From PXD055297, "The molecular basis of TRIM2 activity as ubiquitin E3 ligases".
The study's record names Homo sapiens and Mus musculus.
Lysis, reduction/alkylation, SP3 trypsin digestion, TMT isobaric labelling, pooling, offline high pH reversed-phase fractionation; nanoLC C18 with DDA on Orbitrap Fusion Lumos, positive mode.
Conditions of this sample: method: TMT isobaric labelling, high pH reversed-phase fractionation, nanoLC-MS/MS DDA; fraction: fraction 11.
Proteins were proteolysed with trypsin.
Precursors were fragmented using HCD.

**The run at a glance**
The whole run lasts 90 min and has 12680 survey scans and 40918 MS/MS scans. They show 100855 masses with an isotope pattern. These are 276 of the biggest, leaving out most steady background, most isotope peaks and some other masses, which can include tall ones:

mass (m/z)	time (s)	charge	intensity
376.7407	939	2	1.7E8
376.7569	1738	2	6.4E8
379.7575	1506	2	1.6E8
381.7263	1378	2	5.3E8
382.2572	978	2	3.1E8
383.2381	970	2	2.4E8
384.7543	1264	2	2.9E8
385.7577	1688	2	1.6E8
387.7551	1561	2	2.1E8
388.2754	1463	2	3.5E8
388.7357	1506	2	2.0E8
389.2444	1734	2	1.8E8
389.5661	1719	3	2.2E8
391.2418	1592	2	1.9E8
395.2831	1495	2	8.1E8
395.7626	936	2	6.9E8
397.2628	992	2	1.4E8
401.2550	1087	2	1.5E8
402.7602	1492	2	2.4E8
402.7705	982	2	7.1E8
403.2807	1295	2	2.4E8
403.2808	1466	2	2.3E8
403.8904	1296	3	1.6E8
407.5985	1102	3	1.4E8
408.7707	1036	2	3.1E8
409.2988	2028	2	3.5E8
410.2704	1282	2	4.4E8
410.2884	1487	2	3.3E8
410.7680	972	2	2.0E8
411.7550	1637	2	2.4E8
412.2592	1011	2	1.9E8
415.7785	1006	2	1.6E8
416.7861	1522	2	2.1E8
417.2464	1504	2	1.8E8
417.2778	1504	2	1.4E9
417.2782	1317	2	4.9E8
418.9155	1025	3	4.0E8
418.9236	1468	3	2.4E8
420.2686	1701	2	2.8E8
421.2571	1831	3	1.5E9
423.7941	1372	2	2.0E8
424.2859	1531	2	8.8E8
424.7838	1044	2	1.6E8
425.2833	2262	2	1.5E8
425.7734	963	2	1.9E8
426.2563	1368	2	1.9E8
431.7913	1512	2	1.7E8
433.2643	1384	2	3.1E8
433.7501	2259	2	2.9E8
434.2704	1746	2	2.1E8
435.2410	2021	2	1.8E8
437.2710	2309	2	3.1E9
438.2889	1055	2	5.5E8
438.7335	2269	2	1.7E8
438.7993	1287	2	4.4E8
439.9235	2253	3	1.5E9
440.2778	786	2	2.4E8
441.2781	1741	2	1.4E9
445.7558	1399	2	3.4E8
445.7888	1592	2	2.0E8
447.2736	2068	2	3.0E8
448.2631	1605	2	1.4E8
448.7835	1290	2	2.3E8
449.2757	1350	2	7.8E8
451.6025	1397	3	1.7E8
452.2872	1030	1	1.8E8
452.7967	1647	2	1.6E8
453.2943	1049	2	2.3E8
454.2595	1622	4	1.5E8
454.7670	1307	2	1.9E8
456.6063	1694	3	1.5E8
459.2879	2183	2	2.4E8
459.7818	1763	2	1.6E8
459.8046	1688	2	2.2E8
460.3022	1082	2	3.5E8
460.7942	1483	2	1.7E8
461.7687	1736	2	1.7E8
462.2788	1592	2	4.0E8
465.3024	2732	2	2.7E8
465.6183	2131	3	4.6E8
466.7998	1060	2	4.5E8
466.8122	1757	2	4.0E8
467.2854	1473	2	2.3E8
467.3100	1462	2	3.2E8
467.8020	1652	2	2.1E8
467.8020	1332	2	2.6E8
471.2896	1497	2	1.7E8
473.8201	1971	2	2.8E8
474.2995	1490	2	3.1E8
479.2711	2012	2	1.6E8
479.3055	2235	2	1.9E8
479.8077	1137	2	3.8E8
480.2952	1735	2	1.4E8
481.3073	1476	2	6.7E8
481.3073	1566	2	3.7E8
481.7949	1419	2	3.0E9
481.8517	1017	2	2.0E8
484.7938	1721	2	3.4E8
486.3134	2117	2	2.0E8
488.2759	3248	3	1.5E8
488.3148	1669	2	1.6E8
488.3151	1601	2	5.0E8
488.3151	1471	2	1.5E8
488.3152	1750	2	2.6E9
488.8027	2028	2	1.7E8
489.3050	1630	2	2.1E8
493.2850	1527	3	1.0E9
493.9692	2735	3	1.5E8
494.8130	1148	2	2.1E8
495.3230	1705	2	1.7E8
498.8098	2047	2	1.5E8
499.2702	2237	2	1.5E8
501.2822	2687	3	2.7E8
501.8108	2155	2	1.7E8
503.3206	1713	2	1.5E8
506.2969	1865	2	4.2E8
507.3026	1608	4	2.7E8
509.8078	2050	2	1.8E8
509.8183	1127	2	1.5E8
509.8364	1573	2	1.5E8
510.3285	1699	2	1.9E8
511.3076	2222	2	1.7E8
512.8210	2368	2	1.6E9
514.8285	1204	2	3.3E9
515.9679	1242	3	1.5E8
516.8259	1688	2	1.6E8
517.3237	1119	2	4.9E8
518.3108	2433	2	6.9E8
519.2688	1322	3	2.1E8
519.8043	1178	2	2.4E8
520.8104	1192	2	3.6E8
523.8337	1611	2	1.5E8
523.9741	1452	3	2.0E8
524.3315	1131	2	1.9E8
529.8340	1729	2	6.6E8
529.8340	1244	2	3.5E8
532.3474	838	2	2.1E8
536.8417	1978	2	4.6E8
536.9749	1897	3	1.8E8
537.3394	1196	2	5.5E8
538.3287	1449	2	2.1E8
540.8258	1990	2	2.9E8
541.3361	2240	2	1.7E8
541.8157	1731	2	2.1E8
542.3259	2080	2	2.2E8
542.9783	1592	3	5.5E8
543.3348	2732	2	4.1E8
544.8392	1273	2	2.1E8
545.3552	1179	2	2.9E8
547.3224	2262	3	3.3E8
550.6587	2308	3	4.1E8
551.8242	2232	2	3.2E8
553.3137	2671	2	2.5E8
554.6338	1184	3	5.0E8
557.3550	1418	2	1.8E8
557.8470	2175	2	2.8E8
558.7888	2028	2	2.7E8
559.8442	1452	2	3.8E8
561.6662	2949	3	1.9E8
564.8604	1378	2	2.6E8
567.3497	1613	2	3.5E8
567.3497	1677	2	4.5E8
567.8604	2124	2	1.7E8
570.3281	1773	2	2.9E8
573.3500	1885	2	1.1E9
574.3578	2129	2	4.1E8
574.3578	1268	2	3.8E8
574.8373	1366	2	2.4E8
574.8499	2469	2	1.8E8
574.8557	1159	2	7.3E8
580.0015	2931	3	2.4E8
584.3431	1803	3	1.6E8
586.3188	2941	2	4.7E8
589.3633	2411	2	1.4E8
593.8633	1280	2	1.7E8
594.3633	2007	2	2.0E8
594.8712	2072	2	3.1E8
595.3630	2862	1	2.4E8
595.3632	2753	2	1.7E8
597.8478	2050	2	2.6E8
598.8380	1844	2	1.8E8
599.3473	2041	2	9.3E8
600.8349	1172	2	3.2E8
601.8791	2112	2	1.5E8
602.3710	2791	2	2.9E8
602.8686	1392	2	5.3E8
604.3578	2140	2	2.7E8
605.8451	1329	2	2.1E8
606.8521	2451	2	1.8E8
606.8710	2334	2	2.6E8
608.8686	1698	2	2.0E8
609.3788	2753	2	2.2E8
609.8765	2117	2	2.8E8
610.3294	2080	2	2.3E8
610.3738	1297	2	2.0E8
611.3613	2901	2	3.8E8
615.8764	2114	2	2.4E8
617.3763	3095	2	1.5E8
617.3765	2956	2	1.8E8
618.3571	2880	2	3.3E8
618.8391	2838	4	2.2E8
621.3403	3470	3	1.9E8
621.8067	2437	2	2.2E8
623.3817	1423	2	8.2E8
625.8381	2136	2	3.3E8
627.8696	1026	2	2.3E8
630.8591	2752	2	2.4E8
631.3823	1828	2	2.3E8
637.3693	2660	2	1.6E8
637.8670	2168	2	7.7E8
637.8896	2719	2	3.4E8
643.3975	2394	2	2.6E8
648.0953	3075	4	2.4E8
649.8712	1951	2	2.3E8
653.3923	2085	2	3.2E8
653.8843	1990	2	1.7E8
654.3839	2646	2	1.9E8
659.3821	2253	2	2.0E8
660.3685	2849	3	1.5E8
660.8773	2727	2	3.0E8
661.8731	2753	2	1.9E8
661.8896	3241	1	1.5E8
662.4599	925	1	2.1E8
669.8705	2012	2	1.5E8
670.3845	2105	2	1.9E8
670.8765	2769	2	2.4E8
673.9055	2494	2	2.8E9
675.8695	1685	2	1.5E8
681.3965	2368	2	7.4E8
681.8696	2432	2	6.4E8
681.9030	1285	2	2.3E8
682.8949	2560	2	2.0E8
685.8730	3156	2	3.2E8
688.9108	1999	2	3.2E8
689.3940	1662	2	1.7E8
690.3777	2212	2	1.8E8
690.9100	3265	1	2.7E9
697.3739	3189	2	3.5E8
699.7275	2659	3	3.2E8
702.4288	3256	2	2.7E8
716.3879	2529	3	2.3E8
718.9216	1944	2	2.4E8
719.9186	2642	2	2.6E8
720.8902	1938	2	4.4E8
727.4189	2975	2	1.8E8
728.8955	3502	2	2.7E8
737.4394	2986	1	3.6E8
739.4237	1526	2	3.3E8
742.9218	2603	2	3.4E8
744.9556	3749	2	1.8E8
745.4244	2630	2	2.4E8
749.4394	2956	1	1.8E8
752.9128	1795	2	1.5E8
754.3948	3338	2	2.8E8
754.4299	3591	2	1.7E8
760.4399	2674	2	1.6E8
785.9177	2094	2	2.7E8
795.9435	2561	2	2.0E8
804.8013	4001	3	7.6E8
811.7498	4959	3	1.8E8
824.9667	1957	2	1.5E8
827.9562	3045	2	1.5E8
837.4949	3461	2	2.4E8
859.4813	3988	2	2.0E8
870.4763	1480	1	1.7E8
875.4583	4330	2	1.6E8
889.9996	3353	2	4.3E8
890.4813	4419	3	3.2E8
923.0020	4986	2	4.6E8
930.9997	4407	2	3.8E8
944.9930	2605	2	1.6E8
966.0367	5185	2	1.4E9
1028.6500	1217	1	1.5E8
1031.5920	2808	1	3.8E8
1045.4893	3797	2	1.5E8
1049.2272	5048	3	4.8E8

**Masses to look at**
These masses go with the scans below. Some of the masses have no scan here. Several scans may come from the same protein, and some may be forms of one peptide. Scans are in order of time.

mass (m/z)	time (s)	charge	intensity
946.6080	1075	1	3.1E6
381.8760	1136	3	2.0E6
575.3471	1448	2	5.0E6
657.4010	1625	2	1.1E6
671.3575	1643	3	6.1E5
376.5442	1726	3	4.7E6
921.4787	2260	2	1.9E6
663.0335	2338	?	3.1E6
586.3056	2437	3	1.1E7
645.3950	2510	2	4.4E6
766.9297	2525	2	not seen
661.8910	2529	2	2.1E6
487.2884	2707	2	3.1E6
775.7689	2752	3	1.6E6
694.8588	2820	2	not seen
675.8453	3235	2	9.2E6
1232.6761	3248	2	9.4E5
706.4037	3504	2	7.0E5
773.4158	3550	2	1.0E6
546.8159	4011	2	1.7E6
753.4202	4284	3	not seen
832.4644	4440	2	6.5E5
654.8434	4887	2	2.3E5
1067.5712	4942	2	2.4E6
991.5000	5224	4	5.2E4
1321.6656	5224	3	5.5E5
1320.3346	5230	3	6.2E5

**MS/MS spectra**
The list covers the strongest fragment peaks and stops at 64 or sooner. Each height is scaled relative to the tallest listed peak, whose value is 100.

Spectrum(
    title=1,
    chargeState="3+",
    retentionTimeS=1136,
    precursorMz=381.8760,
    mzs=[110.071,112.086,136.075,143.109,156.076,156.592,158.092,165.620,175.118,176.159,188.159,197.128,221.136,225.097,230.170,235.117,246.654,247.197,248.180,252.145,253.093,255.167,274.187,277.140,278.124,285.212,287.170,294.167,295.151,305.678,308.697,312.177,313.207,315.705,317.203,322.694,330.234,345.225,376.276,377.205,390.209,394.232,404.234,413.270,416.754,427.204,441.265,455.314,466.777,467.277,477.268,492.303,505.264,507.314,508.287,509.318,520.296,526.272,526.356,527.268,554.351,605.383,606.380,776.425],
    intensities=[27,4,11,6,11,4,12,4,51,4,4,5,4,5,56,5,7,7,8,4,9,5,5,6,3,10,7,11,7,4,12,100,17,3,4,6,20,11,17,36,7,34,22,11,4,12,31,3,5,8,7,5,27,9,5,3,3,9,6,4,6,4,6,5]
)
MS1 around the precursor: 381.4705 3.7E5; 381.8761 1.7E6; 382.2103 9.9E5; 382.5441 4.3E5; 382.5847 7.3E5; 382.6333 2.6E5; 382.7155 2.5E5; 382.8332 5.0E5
Assignments: y1 +R 175.12, y2 +H 312.18, y2++ 156.59, y3 +D 427.20, y4 +V 526.27, b1 +(tmt)-M(ox) 377.21, b2 +Q 505.26, y1-NH3 158.09, y2-H2O 294.17, y2-NH3 295.15, b2-CH4SO 441.27, b3-CH4SO 554.35, a2 477.27, imm(H) 110.07, imm(R-NH3) 112.09, cleaved tag 230.17
Rank 1: (tmt)-M(ox)QLVDHR (99%)

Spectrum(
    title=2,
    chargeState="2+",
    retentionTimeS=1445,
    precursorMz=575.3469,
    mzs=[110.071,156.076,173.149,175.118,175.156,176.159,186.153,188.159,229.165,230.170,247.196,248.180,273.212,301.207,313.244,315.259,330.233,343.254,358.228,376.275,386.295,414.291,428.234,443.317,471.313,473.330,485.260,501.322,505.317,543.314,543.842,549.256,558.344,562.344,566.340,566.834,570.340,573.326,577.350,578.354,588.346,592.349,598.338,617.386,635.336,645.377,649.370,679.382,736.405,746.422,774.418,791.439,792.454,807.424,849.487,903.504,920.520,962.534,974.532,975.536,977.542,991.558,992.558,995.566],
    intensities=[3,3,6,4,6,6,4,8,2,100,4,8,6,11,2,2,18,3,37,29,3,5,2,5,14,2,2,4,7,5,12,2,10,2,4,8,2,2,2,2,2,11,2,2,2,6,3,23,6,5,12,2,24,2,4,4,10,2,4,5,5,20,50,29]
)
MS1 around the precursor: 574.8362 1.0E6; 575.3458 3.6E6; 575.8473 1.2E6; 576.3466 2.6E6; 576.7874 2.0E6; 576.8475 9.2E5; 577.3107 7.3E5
Assignments: y1 +K(tmt) 376.28, y2 +E 505.32, y3 +G 562.34, y4 +S 649.37, y5 +S 736.41, y6 +I 849.49, b1 +(tmt)-A 301.21, b2 +I 414.29, b3 +S 501.32, b5 +SG 645.38, b6 +E 774.42, b4-H2O 570.34, a1 273.21, a2 386.30, a3 473.33, a6 746.42, prec-H2O++ 566.34, prec-NH3++ 566.83, cleaved tag 230.17
Rank 1: (tmt)-AISSGEK(tmt) (99%)

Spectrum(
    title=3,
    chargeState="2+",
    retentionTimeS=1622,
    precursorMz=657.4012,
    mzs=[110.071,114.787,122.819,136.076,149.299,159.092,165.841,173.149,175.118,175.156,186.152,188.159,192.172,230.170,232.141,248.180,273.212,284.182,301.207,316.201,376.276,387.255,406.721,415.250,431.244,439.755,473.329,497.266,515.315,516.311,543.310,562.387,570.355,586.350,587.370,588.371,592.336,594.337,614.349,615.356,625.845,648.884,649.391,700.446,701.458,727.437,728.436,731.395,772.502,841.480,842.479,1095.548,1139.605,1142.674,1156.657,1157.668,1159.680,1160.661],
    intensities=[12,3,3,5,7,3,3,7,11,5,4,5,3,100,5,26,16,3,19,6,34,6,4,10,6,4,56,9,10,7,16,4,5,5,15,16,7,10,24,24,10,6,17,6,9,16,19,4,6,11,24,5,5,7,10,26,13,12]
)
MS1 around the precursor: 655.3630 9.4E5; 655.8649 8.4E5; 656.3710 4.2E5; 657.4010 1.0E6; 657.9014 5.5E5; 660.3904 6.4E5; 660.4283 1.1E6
Assignments: y1 +K(tmt) 376.28, y2 +P 473.33, y3 +N 587.37, y4 +I 700.45, b1 +(tmt)-A 301.21, b2 +N 415.25, b3 +Q 543.31, b4 +A 614.35, b5 +I 727.44, b6 +N 841.48, y3-NH3 570.36, a1 273.21, a2 387.26, a3 515.32, a4 586.35, prec-NH3++ 648.88, cleaved tag 230.17
Rank 1: (tmt)-ANQAINPK(tmt) (99%)

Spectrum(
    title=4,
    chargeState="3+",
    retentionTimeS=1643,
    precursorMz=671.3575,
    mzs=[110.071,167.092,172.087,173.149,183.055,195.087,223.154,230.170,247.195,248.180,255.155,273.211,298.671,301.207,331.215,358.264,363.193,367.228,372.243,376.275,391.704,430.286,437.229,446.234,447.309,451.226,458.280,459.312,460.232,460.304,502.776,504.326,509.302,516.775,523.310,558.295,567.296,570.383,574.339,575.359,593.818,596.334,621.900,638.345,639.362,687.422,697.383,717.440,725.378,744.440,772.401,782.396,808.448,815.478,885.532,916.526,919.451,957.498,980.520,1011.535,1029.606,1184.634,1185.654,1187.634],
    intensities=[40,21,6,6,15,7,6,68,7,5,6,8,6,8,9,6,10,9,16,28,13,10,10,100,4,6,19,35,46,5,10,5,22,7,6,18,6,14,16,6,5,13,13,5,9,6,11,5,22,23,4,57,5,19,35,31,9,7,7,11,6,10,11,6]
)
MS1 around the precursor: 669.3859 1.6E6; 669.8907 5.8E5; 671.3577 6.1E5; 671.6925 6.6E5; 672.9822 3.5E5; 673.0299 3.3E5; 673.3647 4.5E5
Assignments: y1 +K(tmt) 376.28, y2 +M(ox) 523.31, y5 +GLD 808.45, y7 +TA 980.52, b1 +(tmt)-A 301.21, b2 +A 372.24, b3 +H 509.30, b3++ 255.16, b4 +S 596.33, b4++ 298.67, b5 +E 725.38, b5++ 363.19, b6 +G 782.40, b6++ 391.70, b7 +H 919.45, b7++ 460.23, b8++ +I 516.78, b9++ +T 567.30, y1-H2O 358.26, y2-CH4SO 459.31, y3-CH4SO 574.34, y4-CH4SO 687.42, y5-CH4SO 744.44, y6-CH4SO 815.48, y7-CH4SO 916.53, y8-CH4SO 1029.61, b7-H2O++ 451.23, b9-H2O++ 558.30, b10-H2O++ 593.82, a1 273.21, a5 697.38, imm(H) 110.07, cleaved tag 230.17
Rank 1: (tmt)-AAHSEGHITAGLDM(ox)K(tmt) (99%)

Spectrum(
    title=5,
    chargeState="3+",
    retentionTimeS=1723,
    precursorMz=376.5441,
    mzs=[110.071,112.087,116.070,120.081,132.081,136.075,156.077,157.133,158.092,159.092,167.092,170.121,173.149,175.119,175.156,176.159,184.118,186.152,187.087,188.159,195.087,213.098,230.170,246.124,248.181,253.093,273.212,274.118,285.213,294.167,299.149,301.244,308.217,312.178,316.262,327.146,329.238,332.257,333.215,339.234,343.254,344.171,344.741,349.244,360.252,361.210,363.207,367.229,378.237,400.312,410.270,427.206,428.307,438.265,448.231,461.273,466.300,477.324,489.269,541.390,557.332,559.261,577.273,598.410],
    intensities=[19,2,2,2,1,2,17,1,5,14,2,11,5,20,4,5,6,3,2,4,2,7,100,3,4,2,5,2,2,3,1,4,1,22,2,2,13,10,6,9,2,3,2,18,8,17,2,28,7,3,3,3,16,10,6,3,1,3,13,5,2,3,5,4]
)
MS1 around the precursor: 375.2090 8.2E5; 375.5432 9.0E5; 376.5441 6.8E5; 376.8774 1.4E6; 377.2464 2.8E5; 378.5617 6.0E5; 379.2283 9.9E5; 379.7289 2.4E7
Compared with scan 1, the neutral mass is about 16.00 Da lighter. Shared peaks include that scan's y1, y2 and y3. Shifted by that mass: scan 1's b1 to 361.21, b2 to 489.27.
Assignments: y1 +R 175.12, y2 +H 312.18, y3 +D 427.21, b1 +(tmt)-M 361.21, b2 +Q 489.27, y1-NH3 158.09, y2-H2O 294.17, a1 333.22, a2 461.27, imm(H) 110.07, imm(R-NH3) 112.09, cleaved tag 230.17
Rank 1: (tmt)-MQLVDHR (75%); alternatively (tmt)-HALESWR (10%)
Another sequence also explains some of the peaks.

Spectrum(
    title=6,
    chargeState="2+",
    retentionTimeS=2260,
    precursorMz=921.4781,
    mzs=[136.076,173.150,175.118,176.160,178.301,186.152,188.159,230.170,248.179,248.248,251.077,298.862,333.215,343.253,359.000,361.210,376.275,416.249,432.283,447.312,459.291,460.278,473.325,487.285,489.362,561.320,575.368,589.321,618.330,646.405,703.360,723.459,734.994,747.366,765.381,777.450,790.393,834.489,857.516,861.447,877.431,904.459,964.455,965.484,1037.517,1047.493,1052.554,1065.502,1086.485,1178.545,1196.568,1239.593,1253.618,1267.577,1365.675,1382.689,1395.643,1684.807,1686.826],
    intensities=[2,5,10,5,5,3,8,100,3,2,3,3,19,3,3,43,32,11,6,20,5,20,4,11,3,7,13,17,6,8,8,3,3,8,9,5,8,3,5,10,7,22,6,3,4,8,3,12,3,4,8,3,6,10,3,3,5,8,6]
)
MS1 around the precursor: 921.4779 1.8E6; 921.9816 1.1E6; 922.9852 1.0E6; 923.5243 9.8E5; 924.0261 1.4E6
Assignments: y1 +K(tmt) 376.28, y2 +A 447.31, y3 +Q 575.37, y4 +A 646.41, y5 +M 777.45, y8 +SST 1052.55, y11 +GGS 1253.62, y12 +E 1382.69, b1 +(tmt)-M 361.21, b2 +V 460.28, b3 +E 589.32, b5 +GG 703.36, b6 +S 790.39, b7 +S 877.43, b8 +S 964.46, b9 +T 1065.50, b10 +M 1196.57, b11 +A 1267.58, b12 +Q 1395.64, y12-NH3 1365.68, b9-H2O 1047.49, b10-H2O 1178.55, a1 333.22, a2 432.28, a3 561.32, a9 1037.52, a11 1239.59, cleaved tag 230.17
Rank 1: (tmt)-MVEGGSSSTMAQAK(tmt) (99%)

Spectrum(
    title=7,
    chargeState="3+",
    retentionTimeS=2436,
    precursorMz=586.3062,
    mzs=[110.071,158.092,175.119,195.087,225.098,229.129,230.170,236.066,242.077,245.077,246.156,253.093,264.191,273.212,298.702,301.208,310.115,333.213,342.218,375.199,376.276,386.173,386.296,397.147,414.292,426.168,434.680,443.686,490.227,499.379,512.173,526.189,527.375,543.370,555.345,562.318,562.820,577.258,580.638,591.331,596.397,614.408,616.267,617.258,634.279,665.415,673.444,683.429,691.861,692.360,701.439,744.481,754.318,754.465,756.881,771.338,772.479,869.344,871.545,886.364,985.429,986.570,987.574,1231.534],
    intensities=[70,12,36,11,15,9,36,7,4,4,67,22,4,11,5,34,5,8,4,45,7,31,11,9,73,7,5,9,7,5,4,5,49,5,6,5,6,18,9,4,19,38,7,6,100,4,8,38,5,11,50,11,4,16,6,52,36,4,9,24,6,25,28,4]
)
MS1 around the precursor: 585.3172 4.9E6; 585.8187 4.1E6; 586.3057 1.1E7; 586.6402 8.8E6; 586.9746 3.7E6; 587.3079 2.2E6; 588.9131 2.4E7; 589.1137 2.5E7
Assignments: y1 +R 175.12, y2 +A 246.16, y3 +E 375.20, y4 +D 490.23, y5 +S 577.26, y6 +G 634.28, y7 +H 771.34, y7++ 386.17, y8 +D 886.36, y8++ 443.69, y9 +V 985.43, b1 +(tmt)-A 301.21, b2 +L 414.29, b3 +L 527.38, b4 +S 614.41, b5 +S 701.44, b6 +A 772.48, b7 +V 871.55, b8 +D 986.57, b9++ +H 562.32, b12++ +GSD 691.86, y1-NH3 158.09, y2-NH3 229.13, y6-H2O 616.27, y6-NH3 617.26, y7-NH3 754.32, y8-NH3 869.34, y8-H2O++ 434.68, b4-H2O 596.40, b5-H2O 683.43, b6-H2O 754.47, a1 273.21, a2 386.30, a3 499.38, a5 673.44, a6 744.48, internal-HG 195.09, internal-DH-CO 225.10, internal-DE 245.08, internal-DH 253.09, internal-DHG 310.12, internal-DHGS 397.15, imm(H) 110.07, cleaved tag 230.17, b9++ M+1 562.82, b8 M+1 987.57
Rank 1: (tmt)-ALLSSAVDHGSDEAR (99%)

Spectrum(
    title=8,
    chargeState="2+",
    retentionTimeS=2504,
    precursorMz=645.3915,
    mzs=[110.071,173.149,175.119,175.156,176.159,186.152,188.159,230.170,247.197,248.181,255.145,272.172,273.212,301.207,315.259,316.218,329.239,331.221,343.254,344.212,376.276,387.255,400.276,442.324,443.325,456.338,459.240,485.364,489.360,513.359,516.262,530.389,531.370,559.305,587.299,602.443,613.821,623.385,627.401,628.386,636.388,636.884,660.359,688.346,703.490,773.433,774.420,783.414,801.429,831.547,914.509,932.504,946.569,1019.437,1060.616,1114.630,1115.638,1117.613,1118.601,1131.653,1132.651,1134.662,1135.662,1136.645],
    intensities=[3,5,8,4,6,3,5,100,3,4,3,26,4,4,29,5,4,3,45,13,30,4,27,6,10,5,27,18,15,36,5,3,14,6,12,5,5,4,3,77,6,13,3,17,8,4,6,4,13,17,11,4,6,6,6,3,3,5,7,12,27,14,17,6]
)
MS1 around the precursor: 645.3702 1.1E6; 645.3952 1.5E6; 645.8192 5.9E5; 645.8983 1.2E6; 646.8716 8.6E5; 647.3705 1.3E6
Assignments: y1 +K(tmt) 376.28, y2 +L 489.36, y3 +I 602.44, y4 +T 703.49, y6 +GA 831.55, y7 +D 946.57, b1 +(tmt)-N 344.21, b2 +D 459.24, b3 +G 516.26, b4 +A 587.30, b5 +T 688.35, b6 +I 801.43, b7 +L 914.51, b6-H2O 783.41, a1 316.22, a4 559.31, a6 773.43, prec-H2O++ 636.39, prec-NH3++ 636.88, cleaved tag 230.17
Rank 1: (tmt)-NDGATILK(tmt) (90%)

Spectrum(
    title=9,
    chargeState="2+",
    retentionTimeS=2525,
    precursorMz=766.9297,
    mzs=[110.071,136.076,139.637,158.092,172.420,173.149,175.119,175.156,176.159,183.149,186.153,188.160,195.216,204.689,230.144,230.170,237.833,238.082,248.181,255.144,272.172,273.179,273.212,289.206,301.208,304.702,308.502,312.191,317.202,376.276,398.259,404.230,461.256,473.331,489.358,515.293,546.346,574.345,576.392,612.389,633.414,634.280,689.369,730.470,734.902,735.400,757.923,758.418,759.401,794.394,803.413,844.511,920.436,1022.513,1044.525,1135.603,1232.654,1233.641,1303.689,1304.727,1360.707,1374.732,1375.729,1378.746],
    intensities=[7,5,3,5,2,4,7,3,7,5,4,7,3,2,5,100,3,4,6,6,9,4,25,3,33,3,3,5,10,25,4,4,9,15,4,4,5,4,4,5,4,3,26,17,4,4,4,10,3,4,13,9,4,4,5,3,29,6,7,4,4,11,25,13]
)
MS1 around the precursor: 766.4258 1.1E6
Assignments: y1 +K(tmt) 376.28, y2 +L 489.36, y3 +S 576.39, y4 +G 633.41, y5 +P 730.47, y6 +N 844.51, b1 +(tmt)-S 317.20, b2 +S 404.23, b3 +G 461.26, b4 +I 574.35, b5 +D 689.37, b6 +N 803.41, b9 +PGS 1044.53, a1 289.21, a4 546.35, prec-H2O++ 757.92, prec-NH3++ 758.42, cleaved tag 230.17
Rank 1: (tmt)-SSGIDNPGSLK(tmt) (90%)

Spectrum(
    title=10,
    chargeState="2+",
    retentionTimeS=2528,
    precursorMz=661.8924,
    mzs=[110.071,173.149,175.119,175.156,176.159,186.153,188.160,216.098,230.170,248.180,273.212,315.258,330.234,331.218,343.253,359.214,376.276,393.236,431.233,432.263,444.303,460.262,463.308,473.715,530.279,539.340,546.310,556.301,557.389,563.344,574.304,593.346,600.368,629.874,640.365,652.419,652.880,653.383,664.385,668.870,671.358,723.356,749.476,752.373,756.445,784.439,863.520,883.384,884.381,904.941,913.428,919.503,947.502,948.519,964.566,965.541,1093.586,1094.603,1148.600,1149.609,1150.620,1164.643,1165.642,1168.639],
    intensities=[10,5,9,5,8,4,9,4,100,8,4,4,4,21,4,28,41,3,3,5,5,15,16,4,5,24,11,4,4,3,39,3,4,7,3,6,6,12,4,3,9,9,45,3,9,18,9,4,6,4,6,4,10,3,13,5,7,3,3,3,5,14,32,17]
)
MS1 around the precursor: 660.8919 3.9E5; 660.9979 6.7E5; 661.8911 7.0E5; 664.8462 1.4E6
Assignments: y1 +K(tmt) 376.28, y2 +Y 539.34, y3 +L 652.42, y4 +P 749.48, y5 +N 863.52, y5++ 432.26, y6 +T 964.57, b1 +(tmt)-E 359.21, b2 +T 460.26, b3 +N 574.30, b4 +P 671.36, b5 +L 784.44, b6 +Y 947.50, a1 331.22, a3 546.31, a5 756.45, a6 919.50, prec-H2O++ 652.88, prec-NH3++ 653.38, internal-TN 216.10, cleaved tag 230.17
Rank 1: (tmt)-ETNPLYK(tmt) (99%)

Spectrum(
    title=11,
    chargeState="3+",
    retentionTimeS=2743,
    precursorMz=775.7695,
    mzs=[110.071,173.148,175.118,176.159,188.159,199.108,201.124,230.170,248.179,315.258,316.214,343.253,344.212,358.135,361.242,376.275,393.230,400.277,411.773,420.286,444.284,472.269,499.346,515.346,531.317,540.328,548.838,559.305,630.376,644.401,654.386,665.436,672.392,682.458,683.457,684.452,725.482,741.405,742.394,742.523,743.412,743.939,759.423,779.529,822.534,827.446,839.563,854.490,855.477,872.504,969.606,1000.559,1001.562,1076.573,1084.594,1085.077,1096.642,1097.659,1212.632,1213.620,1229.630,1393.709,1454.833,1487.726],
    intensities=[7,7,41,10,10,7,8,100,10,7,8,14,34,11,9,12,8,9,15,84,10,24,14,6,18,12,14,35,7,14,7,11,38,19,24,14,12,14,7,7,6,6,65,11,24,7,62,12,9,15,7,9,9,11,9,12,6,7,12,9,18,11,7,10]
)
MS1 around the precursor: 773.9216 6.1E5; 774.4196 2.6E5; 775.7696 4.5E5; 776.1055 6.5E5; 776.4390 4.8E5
Assignments: y1 +R 175.12, y4 +PLK(tmt) 742.52, y5 +P 839.56, y5++ 420.29, y7++ +QE 548.84, y12++ 827.45, b1 +(tmt)-N 344.21, b2 +Q 472.27, b3 +S 559.31, b4 +L 672.39, b5 +S 759.42, b6 +L 872.50, b7 +Q 1000.56, b9 +ND 1229.63, y2-NH3 515.35, y4-NH3 725.48, y5-NH3 822.53, y5-NH3++ 411.77, y7-NH3++ 540.33, b4-H2O 654.39, b5-H2O 741.41, b5-NH3 742.39, b6-H2O 854.49, b6-NH3 855.48, a1 316.21, a2 444.28, a3 531.32, internal-SL 201.12, internal-QND 358.14, cleaved tag 230.17, b7 M+1 1001.56
Rank 1: (tmt)-NQSLSLQNDQEPPLK(tmt)R (99%)

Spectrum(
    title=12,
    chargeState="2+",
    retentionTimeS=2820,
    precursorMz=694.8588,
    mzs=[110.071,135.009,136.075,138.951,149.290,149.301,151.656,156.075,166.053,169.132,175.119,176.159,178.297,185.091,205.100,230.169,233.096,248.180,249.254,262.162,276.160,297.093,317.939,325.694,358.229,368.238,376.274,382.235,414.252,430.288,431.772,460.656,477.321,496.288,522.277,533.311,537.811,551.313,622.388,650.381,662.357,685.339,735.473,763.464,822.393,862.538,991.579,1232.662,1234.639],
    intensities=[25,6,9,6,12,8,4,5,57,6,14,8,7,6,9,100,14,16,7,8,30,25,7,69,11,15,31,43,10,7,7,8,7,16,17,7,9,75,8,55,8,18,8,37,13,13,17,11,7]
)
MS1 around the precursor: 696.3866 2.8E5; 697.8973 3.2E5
Assignments: y1 +M(ox) 166.05, y2 +M 297.09, b2 +(tmt)-PS 414.25, b3 +H 551.31, b4 +V 650.38, b5 +I 763.46, b5++ 382.24, b6 +V 862.54, b6++ 431.77, b7 +E 991.58, b7++ 496.29, y2-CH4SO 233.10, b8-H2O++ 537.81, a4 622.39, a5 735.47, imm(H) 110.07, cleaved tag 230.17
Rank 1: (tmt)-PSHVIVETMM(ox) (75%); alternatively (tmt)-PSHVIVETM(ox)M (20%)
The peaks do not settle the modification site.

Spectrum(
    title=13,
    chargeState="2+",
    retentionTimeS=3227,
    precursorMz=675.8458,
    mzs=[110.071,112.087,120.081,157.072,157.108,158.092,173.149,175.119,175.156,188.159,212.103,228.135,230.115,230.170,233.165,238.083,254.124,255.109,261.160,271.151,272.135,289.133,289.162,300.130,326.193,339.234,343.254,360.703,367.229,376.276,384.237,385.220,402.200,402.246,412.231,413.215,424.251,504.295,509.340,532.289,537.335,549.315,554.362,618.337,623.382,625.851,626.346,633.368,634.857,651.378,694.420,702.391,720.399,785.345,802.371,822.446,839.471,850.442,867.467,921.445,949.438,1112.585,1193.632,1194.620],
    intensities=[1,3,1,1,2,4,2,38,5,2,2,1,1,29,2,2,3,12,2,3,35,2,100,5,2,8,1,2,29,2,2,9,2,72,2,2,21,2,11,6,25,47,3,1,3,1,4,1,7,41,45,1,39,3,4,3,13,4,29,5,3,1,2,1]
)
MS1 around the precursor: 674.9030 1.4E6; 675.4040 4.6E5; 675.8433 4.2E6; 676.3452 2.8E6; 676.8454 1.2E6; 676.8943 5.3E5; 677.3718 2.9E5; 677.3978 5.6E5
Assignments: y1 +R 175.12, y2 +N 289.16, y3 +I 402.25, y4 +F 549.32, b1 +(tmt)-H 367.23, b2 +G 424.25, b3 +I 537.34, b4 +N 651.38, b4++ 326.19, b5 +C(triox) 802.37, b6 +F 949.44, y1-H2O 157.11, y1-NH3 158.09, y2-H2O 271.15, y2-NH3 272.14, y3-H2O 384.24, y3-NH3 385.22, y4-NH3 532.29, b4-H2O 633.37, b5-NH3 785.35, a1 339.23, a3 509.34, a4 623.38, a6 921.45, internal-IN 228.14, internal-FI-CO 233.17, internal-FI 261.16, imm(H) 110.07, imm(R-NH3) 112.09, imm(F) 120.08, cleaved tag 230.17
Rank 1: (tmt)-HGINC(triox)FINR (90%)

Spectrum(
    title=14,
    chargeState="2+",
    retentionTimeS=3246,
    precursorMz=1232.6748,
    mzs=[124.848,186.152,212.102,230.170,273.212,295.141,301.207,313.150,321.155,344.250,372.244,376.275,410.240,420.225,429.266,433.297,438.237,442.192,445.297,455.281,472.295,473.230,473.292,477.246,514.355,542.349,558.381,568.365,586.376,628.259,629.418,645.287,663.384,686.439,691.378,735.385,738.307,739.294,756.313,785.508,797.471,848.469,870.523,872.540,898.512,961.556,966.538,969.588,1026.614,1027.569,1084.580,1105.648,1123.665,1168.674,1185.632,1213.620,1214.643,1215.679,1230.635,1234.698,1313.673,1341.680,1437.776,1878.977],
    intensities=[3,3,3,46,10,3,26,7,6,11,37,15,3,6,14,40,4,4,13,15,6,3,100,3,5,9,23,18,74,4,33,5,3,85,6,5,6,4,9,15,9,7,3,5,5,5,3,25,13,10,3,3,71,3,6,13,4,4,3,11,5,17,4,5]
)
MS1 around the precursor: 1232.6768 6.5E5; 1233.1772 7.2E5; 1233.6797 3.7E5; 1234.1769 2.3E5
Assignments: y1 +K(tmt) 376.28, y2 +G 433.30, y4 +PV 629.42, y5 +G 686.44, y6 +V 785.51, y7 +S 872.54, y8 +P 969.59, y9 +G 1026.61, y10 +P 1123.67, y13 +GEQ 1437.78, y17 1878.98, b1 +(tmt)-A 301.21, b2 +A 372.24, b3 +T 473.29, b4 +L 586.38, b6 +PN 797.47, b7 +T 898.51, b8 +E 1027.57, b9 +G 1084.58, b10 +E 1213.62, b11 +Q 1341.68, y3-H2O 514.36, y10-H2O 1105.65, y11-NH3 1234.70, b3-H2O 455.28, b4-H2O 568.37, a1 273.21, a2 344.25, a3 445.30, a4 558.38, a7 870.52, a10 1185.63, internal-PN 212.10, internal-PNT-H2O 295.14, internal-PNT 313.15, internal-PGPSV 438.24, internal-PNTE 442.19, internal-PNTEGE 628.26, cleaved tag 230.17
Rank 1: (tmt)-AATLPNTEGEQPGPSVGPVGK(tmt) (99%)

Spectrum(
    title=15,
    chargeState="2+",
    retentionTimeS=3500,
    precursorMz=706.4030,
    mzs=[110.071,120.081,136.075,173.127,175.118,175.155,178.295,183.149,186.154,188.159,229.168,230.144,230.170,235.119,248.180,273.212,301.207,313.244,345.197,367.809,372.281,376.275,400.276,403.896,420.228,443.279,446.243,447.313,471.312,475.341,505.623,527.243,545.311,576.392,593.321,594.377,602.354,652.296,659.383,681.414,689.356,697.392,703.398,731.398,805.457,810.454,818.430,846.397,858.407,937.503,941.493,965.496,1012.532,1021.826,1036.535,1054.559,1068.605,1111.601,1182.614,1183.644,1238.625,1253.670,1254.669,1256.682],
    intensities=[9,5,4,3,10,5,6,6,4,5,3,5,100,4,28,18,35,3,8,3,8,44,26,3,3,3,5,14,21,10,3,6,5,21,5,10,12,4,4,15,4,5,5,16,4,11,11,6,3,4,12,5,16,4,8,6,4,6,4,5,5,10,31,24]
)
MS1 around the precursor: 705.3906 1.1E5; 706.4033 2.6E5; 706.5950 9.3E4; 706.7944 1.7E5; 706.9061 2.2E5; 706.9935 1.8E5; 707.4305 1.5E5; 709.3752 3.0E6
Assignments: y1 +K(tmt) 376.28, y2 +A 447.31, y3 +F 594.38, y4 +S 681.41, y5 +E 810.45, y6 +M 941.49, y7 +A 1012.53, y8 +V 1111.60, b1 +(tmt)-A 301.21, b2 +V 400.28, b3 +A 471.31, b4 +M 602.35, b5 +E 731.40, b6 +S 818.43, b7 +F 965.50, b8 +A 1036.54, a1 273.21, a2 372.28, a5 703.40, a7 937.50, prec-H2O++ 697.39, imm(F) 120.08, cleaved tag 230.17
Rank 1: (tmt)-AVAMESFAK(tmt) (99%)

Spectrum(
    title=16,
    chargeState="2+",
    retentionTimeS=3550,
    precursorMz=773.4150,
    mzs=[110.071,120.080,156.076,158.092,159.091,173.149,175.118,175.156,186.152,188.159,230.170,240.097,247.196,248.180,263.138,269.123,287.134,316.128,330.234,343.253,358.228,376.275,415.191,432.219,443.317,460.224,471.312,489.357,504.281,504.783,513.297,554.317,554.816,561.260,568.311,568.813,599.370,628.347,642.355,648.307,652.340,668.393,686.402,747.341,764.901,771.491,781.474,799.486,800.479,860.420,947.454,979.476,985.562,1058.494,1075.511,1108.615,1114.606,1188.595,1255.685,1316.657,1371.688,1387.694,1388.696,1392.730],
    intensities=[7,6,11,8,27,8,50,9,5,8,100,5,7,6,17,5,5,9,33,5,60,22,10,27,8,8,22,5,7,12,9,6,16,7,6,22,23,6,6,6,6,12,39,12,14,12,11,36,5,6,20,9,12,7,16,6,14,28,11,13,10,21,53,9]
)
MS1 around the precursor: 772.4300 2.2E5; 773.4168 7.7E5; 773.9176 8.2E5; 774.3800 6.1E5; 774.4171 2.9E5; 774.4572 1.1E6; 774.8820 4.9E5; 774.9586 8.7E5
Assignments: y1 +R 175.12, y3 +QE 432.22, y4 +E 561.26, y5 +W 747.34, y6 +I 860.42, y7 +S 947.45, y8 +Q 1075.51, y9 +L 1188.60, b1 +(tmt)-Q 358.23, b2 +L 471.31, b3 +Q 599.37, b4 +S 686.40, b5 +I 799.49, b6 +W 985.56, b7 +E 1114.61, y1-NH3 158.09, y2-NH3 287.13, y3-NH3 415.19, y8-NH3 1058.49, b4-H2O 668.39, b5-H2O 781.47, a1 330.23, a2 443.32, a5 771.49, prec-NH3++ 764.90, internal-WE 316.13, imm(W) 159.09, cleaved tag 230.17
Rank 1: (tmt)-QLQSIWEQER (99%)

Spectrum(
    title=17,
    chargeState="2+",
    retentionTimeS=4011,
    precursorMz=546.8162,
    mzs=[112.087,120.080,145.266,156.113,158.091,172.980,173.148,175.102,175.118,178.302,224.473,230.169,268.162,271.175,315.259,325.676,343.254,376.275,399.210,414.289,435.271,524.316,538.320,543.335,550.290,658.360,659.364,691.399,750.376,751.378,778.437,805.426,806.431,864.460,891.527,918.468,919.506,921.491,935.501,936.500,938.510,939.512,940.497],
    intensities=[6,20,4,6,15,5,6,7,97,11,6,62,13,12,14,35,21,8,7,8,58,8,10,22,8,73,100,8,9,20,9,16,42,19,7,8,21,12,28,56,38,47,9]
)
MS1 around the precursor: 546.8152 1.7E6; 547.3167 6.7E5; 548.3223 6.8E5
Assignments: y1 +R 175.12, y3 +FL 435.27, y4 +D 550.29, y6 +AE 750.38, b1 +(tmt)-L 343.25, b2 +A 414.29, b3 +E 543.34, b4 +D 658.36, b5 +F 805.43, y1-NH3 158.09, y2-NH3 271.18, a1 315.26, imm(R-NH3) 112.09, imm(F) 120.08, cleaved tag 230.17
Rank 1: (tmt)-LAEDFLR (99%)

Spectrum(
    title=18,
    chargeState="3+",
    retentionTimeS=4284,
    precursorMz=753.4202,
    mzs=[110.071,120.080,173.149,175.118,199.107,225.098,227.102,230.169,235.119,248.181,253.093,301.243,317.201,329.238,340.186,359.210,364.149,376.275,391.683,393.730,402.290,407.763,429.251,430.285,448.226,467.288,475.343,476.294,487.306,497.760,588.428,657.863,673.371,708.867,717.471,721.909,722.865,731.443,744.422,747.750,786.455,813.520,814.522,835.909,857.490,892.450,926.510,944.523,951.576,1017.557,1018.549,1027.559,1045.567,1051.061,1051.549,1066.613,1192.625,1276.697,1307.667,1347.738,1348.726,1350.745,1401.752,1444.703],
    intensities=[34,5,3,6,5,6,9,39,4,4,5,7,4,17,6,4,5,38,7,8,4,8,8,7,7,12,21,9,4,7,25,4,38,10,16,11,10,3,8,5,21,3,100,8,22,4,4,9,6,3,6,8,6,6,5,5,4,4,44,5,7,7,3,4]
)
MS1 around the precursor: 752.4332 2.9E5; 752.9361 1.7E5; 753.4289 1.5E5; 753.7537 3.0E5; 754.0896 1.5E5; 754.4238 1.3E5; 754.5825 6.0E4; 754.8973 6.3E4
Assignments: y1 +K(tmt) 376.28, y2 +V 475.34, y3 +L 588.43, y4 +E 717.47, y5 +P 814.52, y5++ 407.76, y6 +H 951.58, y6++ 476.29, y7 +D 1066.61, y9++ +TF 657.86, y10 +S 1401.75, b1 +(tmt)-V 329.24, b2 +T 430.29, b3 +G 487.31, b5 +GE 673.37, b6 +I 786.46, b7 +A 857.49, b8 +S 944.52, b9 +T 1045.57, b10 +F 1192.63, b11 +D 1307.67, b12++ +H 722.87, b14++ +PE 835.91, b15++ +L 892.45, y6-H2O++ 467.29, b8-H2O 926.51, b9-H2O 1027.56, a1 301.24, a2 402.29, prec-NH3+++ 747.75, internal-PE-CO 199.11, internal-DH-CO 225.10, internal-PE 227.10, internal-HP 235.12, internal-DH 253.09, internal-PEL 340.19, internal-TFD 364.15, imm(H) 110.07, imm(F) 120.08, cleaved tag 230.17
Rank 1: (tmt)-VTGGEIASTFDHPELVK(tmt) (99%)

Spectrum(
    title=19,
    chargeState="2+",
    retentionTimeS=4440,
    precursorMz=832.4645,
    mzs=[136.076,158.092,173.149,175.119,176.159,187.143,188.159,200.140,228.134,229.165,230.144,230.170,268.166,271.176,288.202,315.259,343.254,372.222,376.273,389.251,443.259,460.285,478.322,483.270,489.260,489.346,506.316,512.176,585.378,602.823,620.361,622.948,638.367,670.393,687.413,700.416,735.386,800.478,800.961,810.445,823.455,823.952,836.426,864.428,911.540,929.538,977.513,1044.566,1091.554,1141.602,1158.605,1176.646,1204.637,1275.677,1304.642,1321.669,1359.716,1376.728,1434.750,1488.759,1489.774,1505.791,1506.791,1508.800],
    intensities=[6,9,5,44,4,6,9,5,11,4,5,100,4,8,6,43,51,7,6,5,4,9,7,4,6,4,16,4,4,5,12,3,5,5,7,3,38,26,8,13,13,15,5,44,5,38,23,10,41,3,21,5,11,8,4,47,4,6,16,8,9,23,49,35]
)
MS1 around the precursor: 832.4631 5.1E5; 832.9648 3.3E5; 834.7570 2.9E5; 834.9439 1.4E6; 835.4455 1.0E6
Assignments: y1 +R 175.12, y2 +L 288.20, y3 +T 389.25, y4 +A 460.29, y6 +NI 687.41, y8 +EI 929.54, y9 +D 1044.57, y10 +N 1158.61, y11 +Y 1321.67, b1 +(tmt)-L 343.25, b2 +Y 506.32, b3 +N 620.36, b4 +D 735.39, b5 +E 864.43, b6 +I 977.51, b7 +N 1091.55, b8 +I 1204.64, b9 +A 1275.68, b10 +T 1376.73, y1-NH3 158.09, y2-NH3 271.18, y3-NH3 372.22, y4-NH3 443.26, y6-NH3 670.39, y11-NH3 1304.64, a1 315.26, a2 478.32, a8 1176.65, prec-H2O++ 823.46, prec-NH3++ 823.95, internal-IN-CO 200.14, internal-IN 228.13, imm(Y) 136.08, cleaved tag 230.17
Rank 1: (tmt)-LYNDEINIATLR (99%)

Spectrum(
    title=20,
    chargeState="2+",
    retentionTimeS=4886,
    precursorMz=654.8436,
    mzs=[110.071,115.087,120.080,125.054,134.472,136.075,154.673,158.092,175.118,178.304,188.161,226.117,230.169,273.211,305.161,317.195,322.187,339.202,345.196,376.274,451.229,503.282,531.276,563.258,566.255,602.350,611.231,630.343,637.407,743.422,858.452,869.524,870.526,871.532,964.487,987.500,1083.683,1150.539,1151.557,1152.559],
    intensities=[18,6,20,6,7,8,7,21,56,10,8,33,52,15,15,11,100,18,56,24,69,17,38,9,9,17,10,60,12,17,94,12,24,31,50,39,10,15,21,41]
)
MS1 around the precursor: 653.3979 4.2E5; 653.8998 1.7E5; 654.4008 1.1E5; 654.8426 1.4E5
Assignments: y1 +R 175.12, y2 +F 322.19, y3 +E 451.23, y4 +N(deam) 566.26, y7 +WVL 964.49, b1 +(tmt)-D 345.20, b2 +W 531.28, b3 +V 630.34, b4 +L 743.42, b5 +N(deam) 858.45, b6 +E 987.50, y1-NH3 158.09, y2-NH3 305.16, a2 503.28, a3 602.35, imm(F) 120.08, cleaved tag 230.17
Rank 1: (tmt)-DWVLN(deam)EFR (99%)

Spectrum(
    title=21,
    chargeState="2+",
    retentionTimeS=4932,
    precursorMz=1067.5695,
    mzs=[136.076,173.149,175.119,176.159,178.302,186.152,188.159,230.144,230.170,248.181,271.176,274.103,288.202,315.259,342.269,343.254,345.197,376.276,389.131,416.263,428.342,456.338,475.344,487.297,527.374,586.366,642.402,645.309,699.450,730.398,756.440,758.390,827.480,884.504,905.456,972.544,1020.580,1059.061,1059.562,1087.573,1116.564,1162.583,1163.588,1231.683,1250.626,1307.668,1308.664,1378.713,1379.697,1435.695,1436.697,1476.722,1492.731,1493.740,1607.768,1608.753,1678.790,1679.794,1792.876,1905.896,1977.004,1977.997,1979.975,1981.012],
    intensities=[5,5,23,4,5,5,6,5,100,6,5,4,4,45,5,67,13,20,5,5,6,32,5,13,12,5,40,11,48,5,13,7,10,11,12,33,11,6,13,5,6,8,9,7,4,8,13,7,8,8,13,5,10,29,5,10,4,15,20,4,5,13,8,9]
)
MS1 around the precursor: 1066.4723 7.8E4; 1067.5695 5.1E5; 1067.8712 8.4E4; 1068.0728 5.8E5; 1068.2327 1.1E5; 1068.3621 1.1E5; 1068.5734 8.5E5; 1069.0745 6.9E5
Assignments: y1 +R 175.12, y2 +L 288.20, y3 +Q 416.26, y4 +A 487.30, y5 +V 586.37, y6 +L 699.45, y9 +SAD 972.54, y10 +D 1087.57, y11 +Y 1250.63, y12 +G 1307.67, y14 +NA 1492.73, y15 +D 1607.77, y16 +A 1678.79, b1 +(tmt)-I 343.25, b2 +I 456.34, b3 +A 527.37, b4 +D 642.40, b5 +N 756.44, b6 +A 827.48, b7 +G 884.50, b9 +YD 1162.58, b12 +SAD 1435.70, y2-NH3 271.18, a1 315.26, a2 428.34, prec-NH3++ 1059.06, internal-DSA 274.10, internal-DSAD 389.13, imm(Y) 136.08, cleaved tag 230.17, prec-NH3++ M+1 1059.56, b9 M+1 1163.59, y12 M+1 1308.66, b12 M+1 1436.70
Rank 1: (tmt)-IIADNAGYDSADLVAQLR (99%)

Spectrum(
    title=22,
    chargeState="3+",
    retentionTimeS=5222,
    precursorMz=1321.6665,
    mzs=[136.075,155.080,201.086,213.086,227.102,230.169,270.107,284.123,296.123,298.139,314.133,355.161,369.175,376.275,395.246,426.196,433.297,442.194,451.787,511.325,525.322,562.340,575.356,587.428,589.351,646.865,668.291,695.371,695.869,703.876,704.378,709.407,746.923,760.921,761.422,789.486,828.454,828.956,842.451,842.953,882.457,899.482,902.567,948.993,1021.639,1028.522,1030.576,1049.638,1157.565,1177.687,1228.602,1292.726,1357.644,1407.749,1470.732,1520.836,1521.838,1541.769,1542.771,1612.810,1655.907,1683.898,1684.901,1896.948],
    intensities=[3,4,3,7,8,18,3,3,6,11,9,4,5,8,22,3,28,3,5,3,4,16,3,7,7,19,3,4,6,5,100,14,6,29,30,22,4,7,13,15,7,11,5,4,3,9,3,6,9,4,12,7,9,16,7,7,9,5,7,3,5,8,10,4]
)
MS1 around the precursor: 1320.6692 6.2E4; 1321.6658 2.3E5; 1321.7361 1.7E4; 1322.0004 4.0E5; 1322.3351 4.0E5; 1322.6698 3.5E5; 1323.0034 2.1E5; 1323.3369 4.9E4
Assignments: y1 +K(tmt) 376.28, y2 +G 433.30, y3 +E 562.34, y4 +F 709.41, y5 +W(kyn) 899.48, y6 +E 1028.52, y7 +E 1157.57, y8 +A 1228.60, y9 +E 1357.64, y10 +L 1470.73, y11 +A 1541.77, y12 +A 1612.81, b1 +(tmt)-K(tmt) 587.43, b3 +SD 789.49, b3++ 395.25, b4 +L 902.57, b4++ 451.79, b5 +F 1049.64, b5++ 525.32, b6 +Q 1177.69, b6++ 589.35, b7 +D 1292.73, b7++ 646.87, b8 +D 1407.75, b8++ 704.38, b9 +L 1520.84, b9++ 760.92, b10 +Y 1683.90, b10++ 842.45, y5-NH3 882.46, b8-H2O++ 695.37, b8-NH3++ 695.87, a5 1021.64, a10 1655.91, internal-GP 155.08, internal-EA 201.09, internal-PD 213.09, internal-PE 227.10, internal-GPE 284.12, internal-PDT-H2O 296.12, internal-PEA 298.14, internal-PDT 314.13, internal-AGPE 355.16, internal-PEAA 369.18, internal-PDTAG 442.19, imm(Y) 136.08, cleaved tag 230.17, b9++ M+1 761.42, b10++ M+1 842.95, b9 M+1 1521.84, y11 M+1 1542.77, b10 M+1 1684.90
Rank 1: (tmt)-K(tmt)SDLFQDDLYPDTAGPEAALEAEEW(kyn)FEGK(tmt) (90%)

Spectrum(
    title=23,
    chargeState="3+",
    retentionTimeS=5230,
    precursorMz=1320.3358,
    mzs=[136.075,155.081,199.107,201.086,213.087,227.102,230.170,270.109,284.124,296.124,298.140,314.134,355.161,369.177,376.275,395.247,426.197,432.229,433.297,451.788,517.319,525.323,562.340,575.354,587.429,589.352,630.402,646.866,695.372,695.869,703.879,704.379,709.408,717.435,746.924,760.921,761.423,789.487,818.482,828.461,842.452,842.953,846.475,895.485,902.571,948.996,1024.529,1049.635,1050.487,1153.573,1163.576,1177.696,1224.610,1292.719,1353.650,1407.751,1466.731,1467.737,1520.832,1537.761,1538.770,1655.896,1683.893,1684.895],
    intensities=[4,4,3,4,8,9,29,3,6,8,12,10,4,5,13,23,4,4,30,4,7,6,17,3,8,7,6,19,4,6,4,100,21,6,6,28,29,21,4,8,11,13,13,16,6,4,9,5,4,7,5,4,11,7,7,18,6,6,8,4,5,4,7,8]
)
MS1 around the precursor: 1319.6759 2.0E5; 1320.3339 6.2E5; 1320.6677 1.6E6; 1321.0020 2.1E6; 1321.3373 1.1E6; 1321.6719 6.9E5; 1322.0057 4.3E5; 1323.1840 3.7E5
Relative to scan 22, the neutral mass is about 3.99 Da lighter. The peaks in common include scan 22's b9, b9++, b10, b10++, y1, y2, y3 and y4. Shifted by that mass: scan 22's y5 to 895.49, y6 to 1024.53, y7 to 1153.57, y8 to 1224.61, y9 to 1353.65.
Assignments: y1 +K(tmt) 376.28, y2 +G 433.30, y3 +E 562.34, y4 +F 709.41, y5 +W 895.49, y6 +E 1024.53, y7 +E 1153.57, y8 +A 1224.61, y9 +E 1353.65, y10 +L 1466.73, y11 +A 1537.76, b1 +(tmt)-K(tmt) 587.43, b3 +SD 789.49, b3++ 395.25, b4 +L 902.57, b4++ 451.79, b5 +F 1049.64, b5++ 525.32, b6 +Q 1177.70, b6++ 589.35, b7 +D 1292.72, b7++ 646.87, b8 +D 1407.75, b8++ 704.38, b9 +L 1520.83, b9++ 760.92, b10 +Y 1683.89, b10++ 842.45, b8-H2O++ 695.37, b8-NH3++ 695.87, a10 1655.90, internal-GP 155.08, internal-PE-CO 199.11, internal-EA 201.09, internal-PD 213.09, internal-PE 227.10, internal-GPE 284.12, internal-PDT-H2O 296.12, internal-PEA 298.14, internal-PDT 314.13, internal-AGPE 355.16, internal-PEAA 369.18, imm(Y) 136.08, cleaved tag 230.17, b9++ M+1 761.42, b10++ M+1 842.95, y10 M+1 1467.74, y11 M+1 1538.77, b10 M+1 1684.90
Rank 1: (tmt)-K(tmt)SDLFQDDLYPDTAGPEAALEAEEWFEGK(tmt) (99%)

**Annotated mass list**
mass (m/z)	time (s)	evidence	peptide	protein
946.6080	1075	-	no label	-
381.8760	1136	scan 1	(tmt)-M(ox)QLVDHR	Ddx17
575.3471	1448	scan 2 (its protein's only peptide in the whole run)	(tmt)-AISSGEK(tmt)	Wwc2 (rests on one peptide)
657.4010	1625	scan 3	(tmt)-ANQAINPK(tmt)	Ddx17 (or a close relative)
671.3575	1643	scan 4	(tmt)-AAHSEGHITAGLDM(ox)K(tmt)	Cct2
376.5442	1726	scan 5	(tmt)-MQLVDHR (uncertain)	Ddx17, if the peptide is right
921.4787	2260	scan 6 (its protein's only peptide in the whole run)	(tmt)-MVEGGSSSTMAQAK(tmt)	Urod (rests on one peptide)
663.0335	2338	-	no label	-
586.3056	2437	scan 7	(tmt)-ALLSSAVDHGSDEAR	Cct2
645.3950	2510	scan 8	(tmt)-NDGATILK(tmt)	Cct2 (or a close relative)
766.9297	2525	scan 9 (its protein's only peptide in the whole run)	(tmt)-SSGIDNPGSLK(tmt)	Slc6a6 (rests on one peptide)
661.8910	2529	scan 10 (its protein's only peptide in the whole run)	(tmt)-ETNPLYK(tmt)	Elp4 (rests on one peptide)
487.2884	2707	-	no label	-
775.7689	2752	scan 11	(tmt)-NQSLSLQNDQEPPLK(tmt)R	Trmt5
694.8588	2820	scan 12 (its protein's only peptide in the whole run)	(tmt)-PSHVIVETMM(ox) (site uncertain)	Slc6a6 (rests on one peptide)
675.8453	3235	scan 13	(tmt)-HGINC(triox)FINR	Cct2
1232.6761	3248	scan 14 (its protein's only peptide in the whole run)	(tmt)-AATLPNTEGEQPGPSVGPVGK(tmt)	Nosip (rests on one peptide)
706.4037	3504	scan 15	(tmt)-AVAMESFAK(tmt)	Cct2
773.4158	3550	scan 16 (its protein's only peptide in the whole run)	(tmt)-QLQSIWEQER	Pi4kb (rests on one peptide)
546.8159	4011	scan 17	(tmt)-LAEDFLR	Ddx17
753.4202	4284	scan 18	(tmt)-VTGGEIASTFDHPELVK(tmt)	Cct2
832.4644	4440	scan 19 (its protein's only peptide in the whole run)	(tmt)-LYNDEINIATLR	Akap11 (rests on one peptide)
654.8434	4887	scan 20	(tmt)-DWVLN(deam)EFR	Ddx17
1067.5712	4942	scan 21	(tmt)-IIADNAGYDSADLVAQLR	Cct2
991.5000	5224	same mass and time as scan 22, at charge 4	(tmt)-K(tmt)SDLFQDDLYPDTAGPEAALEAEEW(kyn)FEGK(tmt)	Coro1c
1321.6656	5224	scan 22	(tmt)-K(tmt)SDLFQDDLYPDTAGPEAALEAEEW(kyn)FEGK(tmt)	Coro1c
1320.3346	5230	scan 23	(tmt)-K(tmt)SDLFQDDLYPDTAGPEAALEAEEWFEGK(tmt)	Coro1c

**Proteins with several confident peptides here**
- Scans 1, 3, 17 and 20: 4 peptides of Probable ATP-dependent RNA helicase DDX17 (Ddx17, Q501J6). These scans cover residues 287-293, 379-386, 461-468 and 470-476 of its 650 residues. 1 of the peptides could also come from a close relative. Scan 5 may belong here too.
- Scans 4, 7, 8, 13, 15, 18 and 21: 7 peptides of T-complex protein 1 subunit beta (Cct2, P80314). These scans cover residues 65-72, 140-154, 285-293, 326-342, 433-441 and 449-481 of its 535 residues. 1 of the peptides could also come from a close relative.
- Scans 9 and 12: 2 peptides of Sodium- and chloride-dependent taurine transporter (Slc6a6, O35316). These scans cover residues 207-217 and 612-621 of its 621 residues.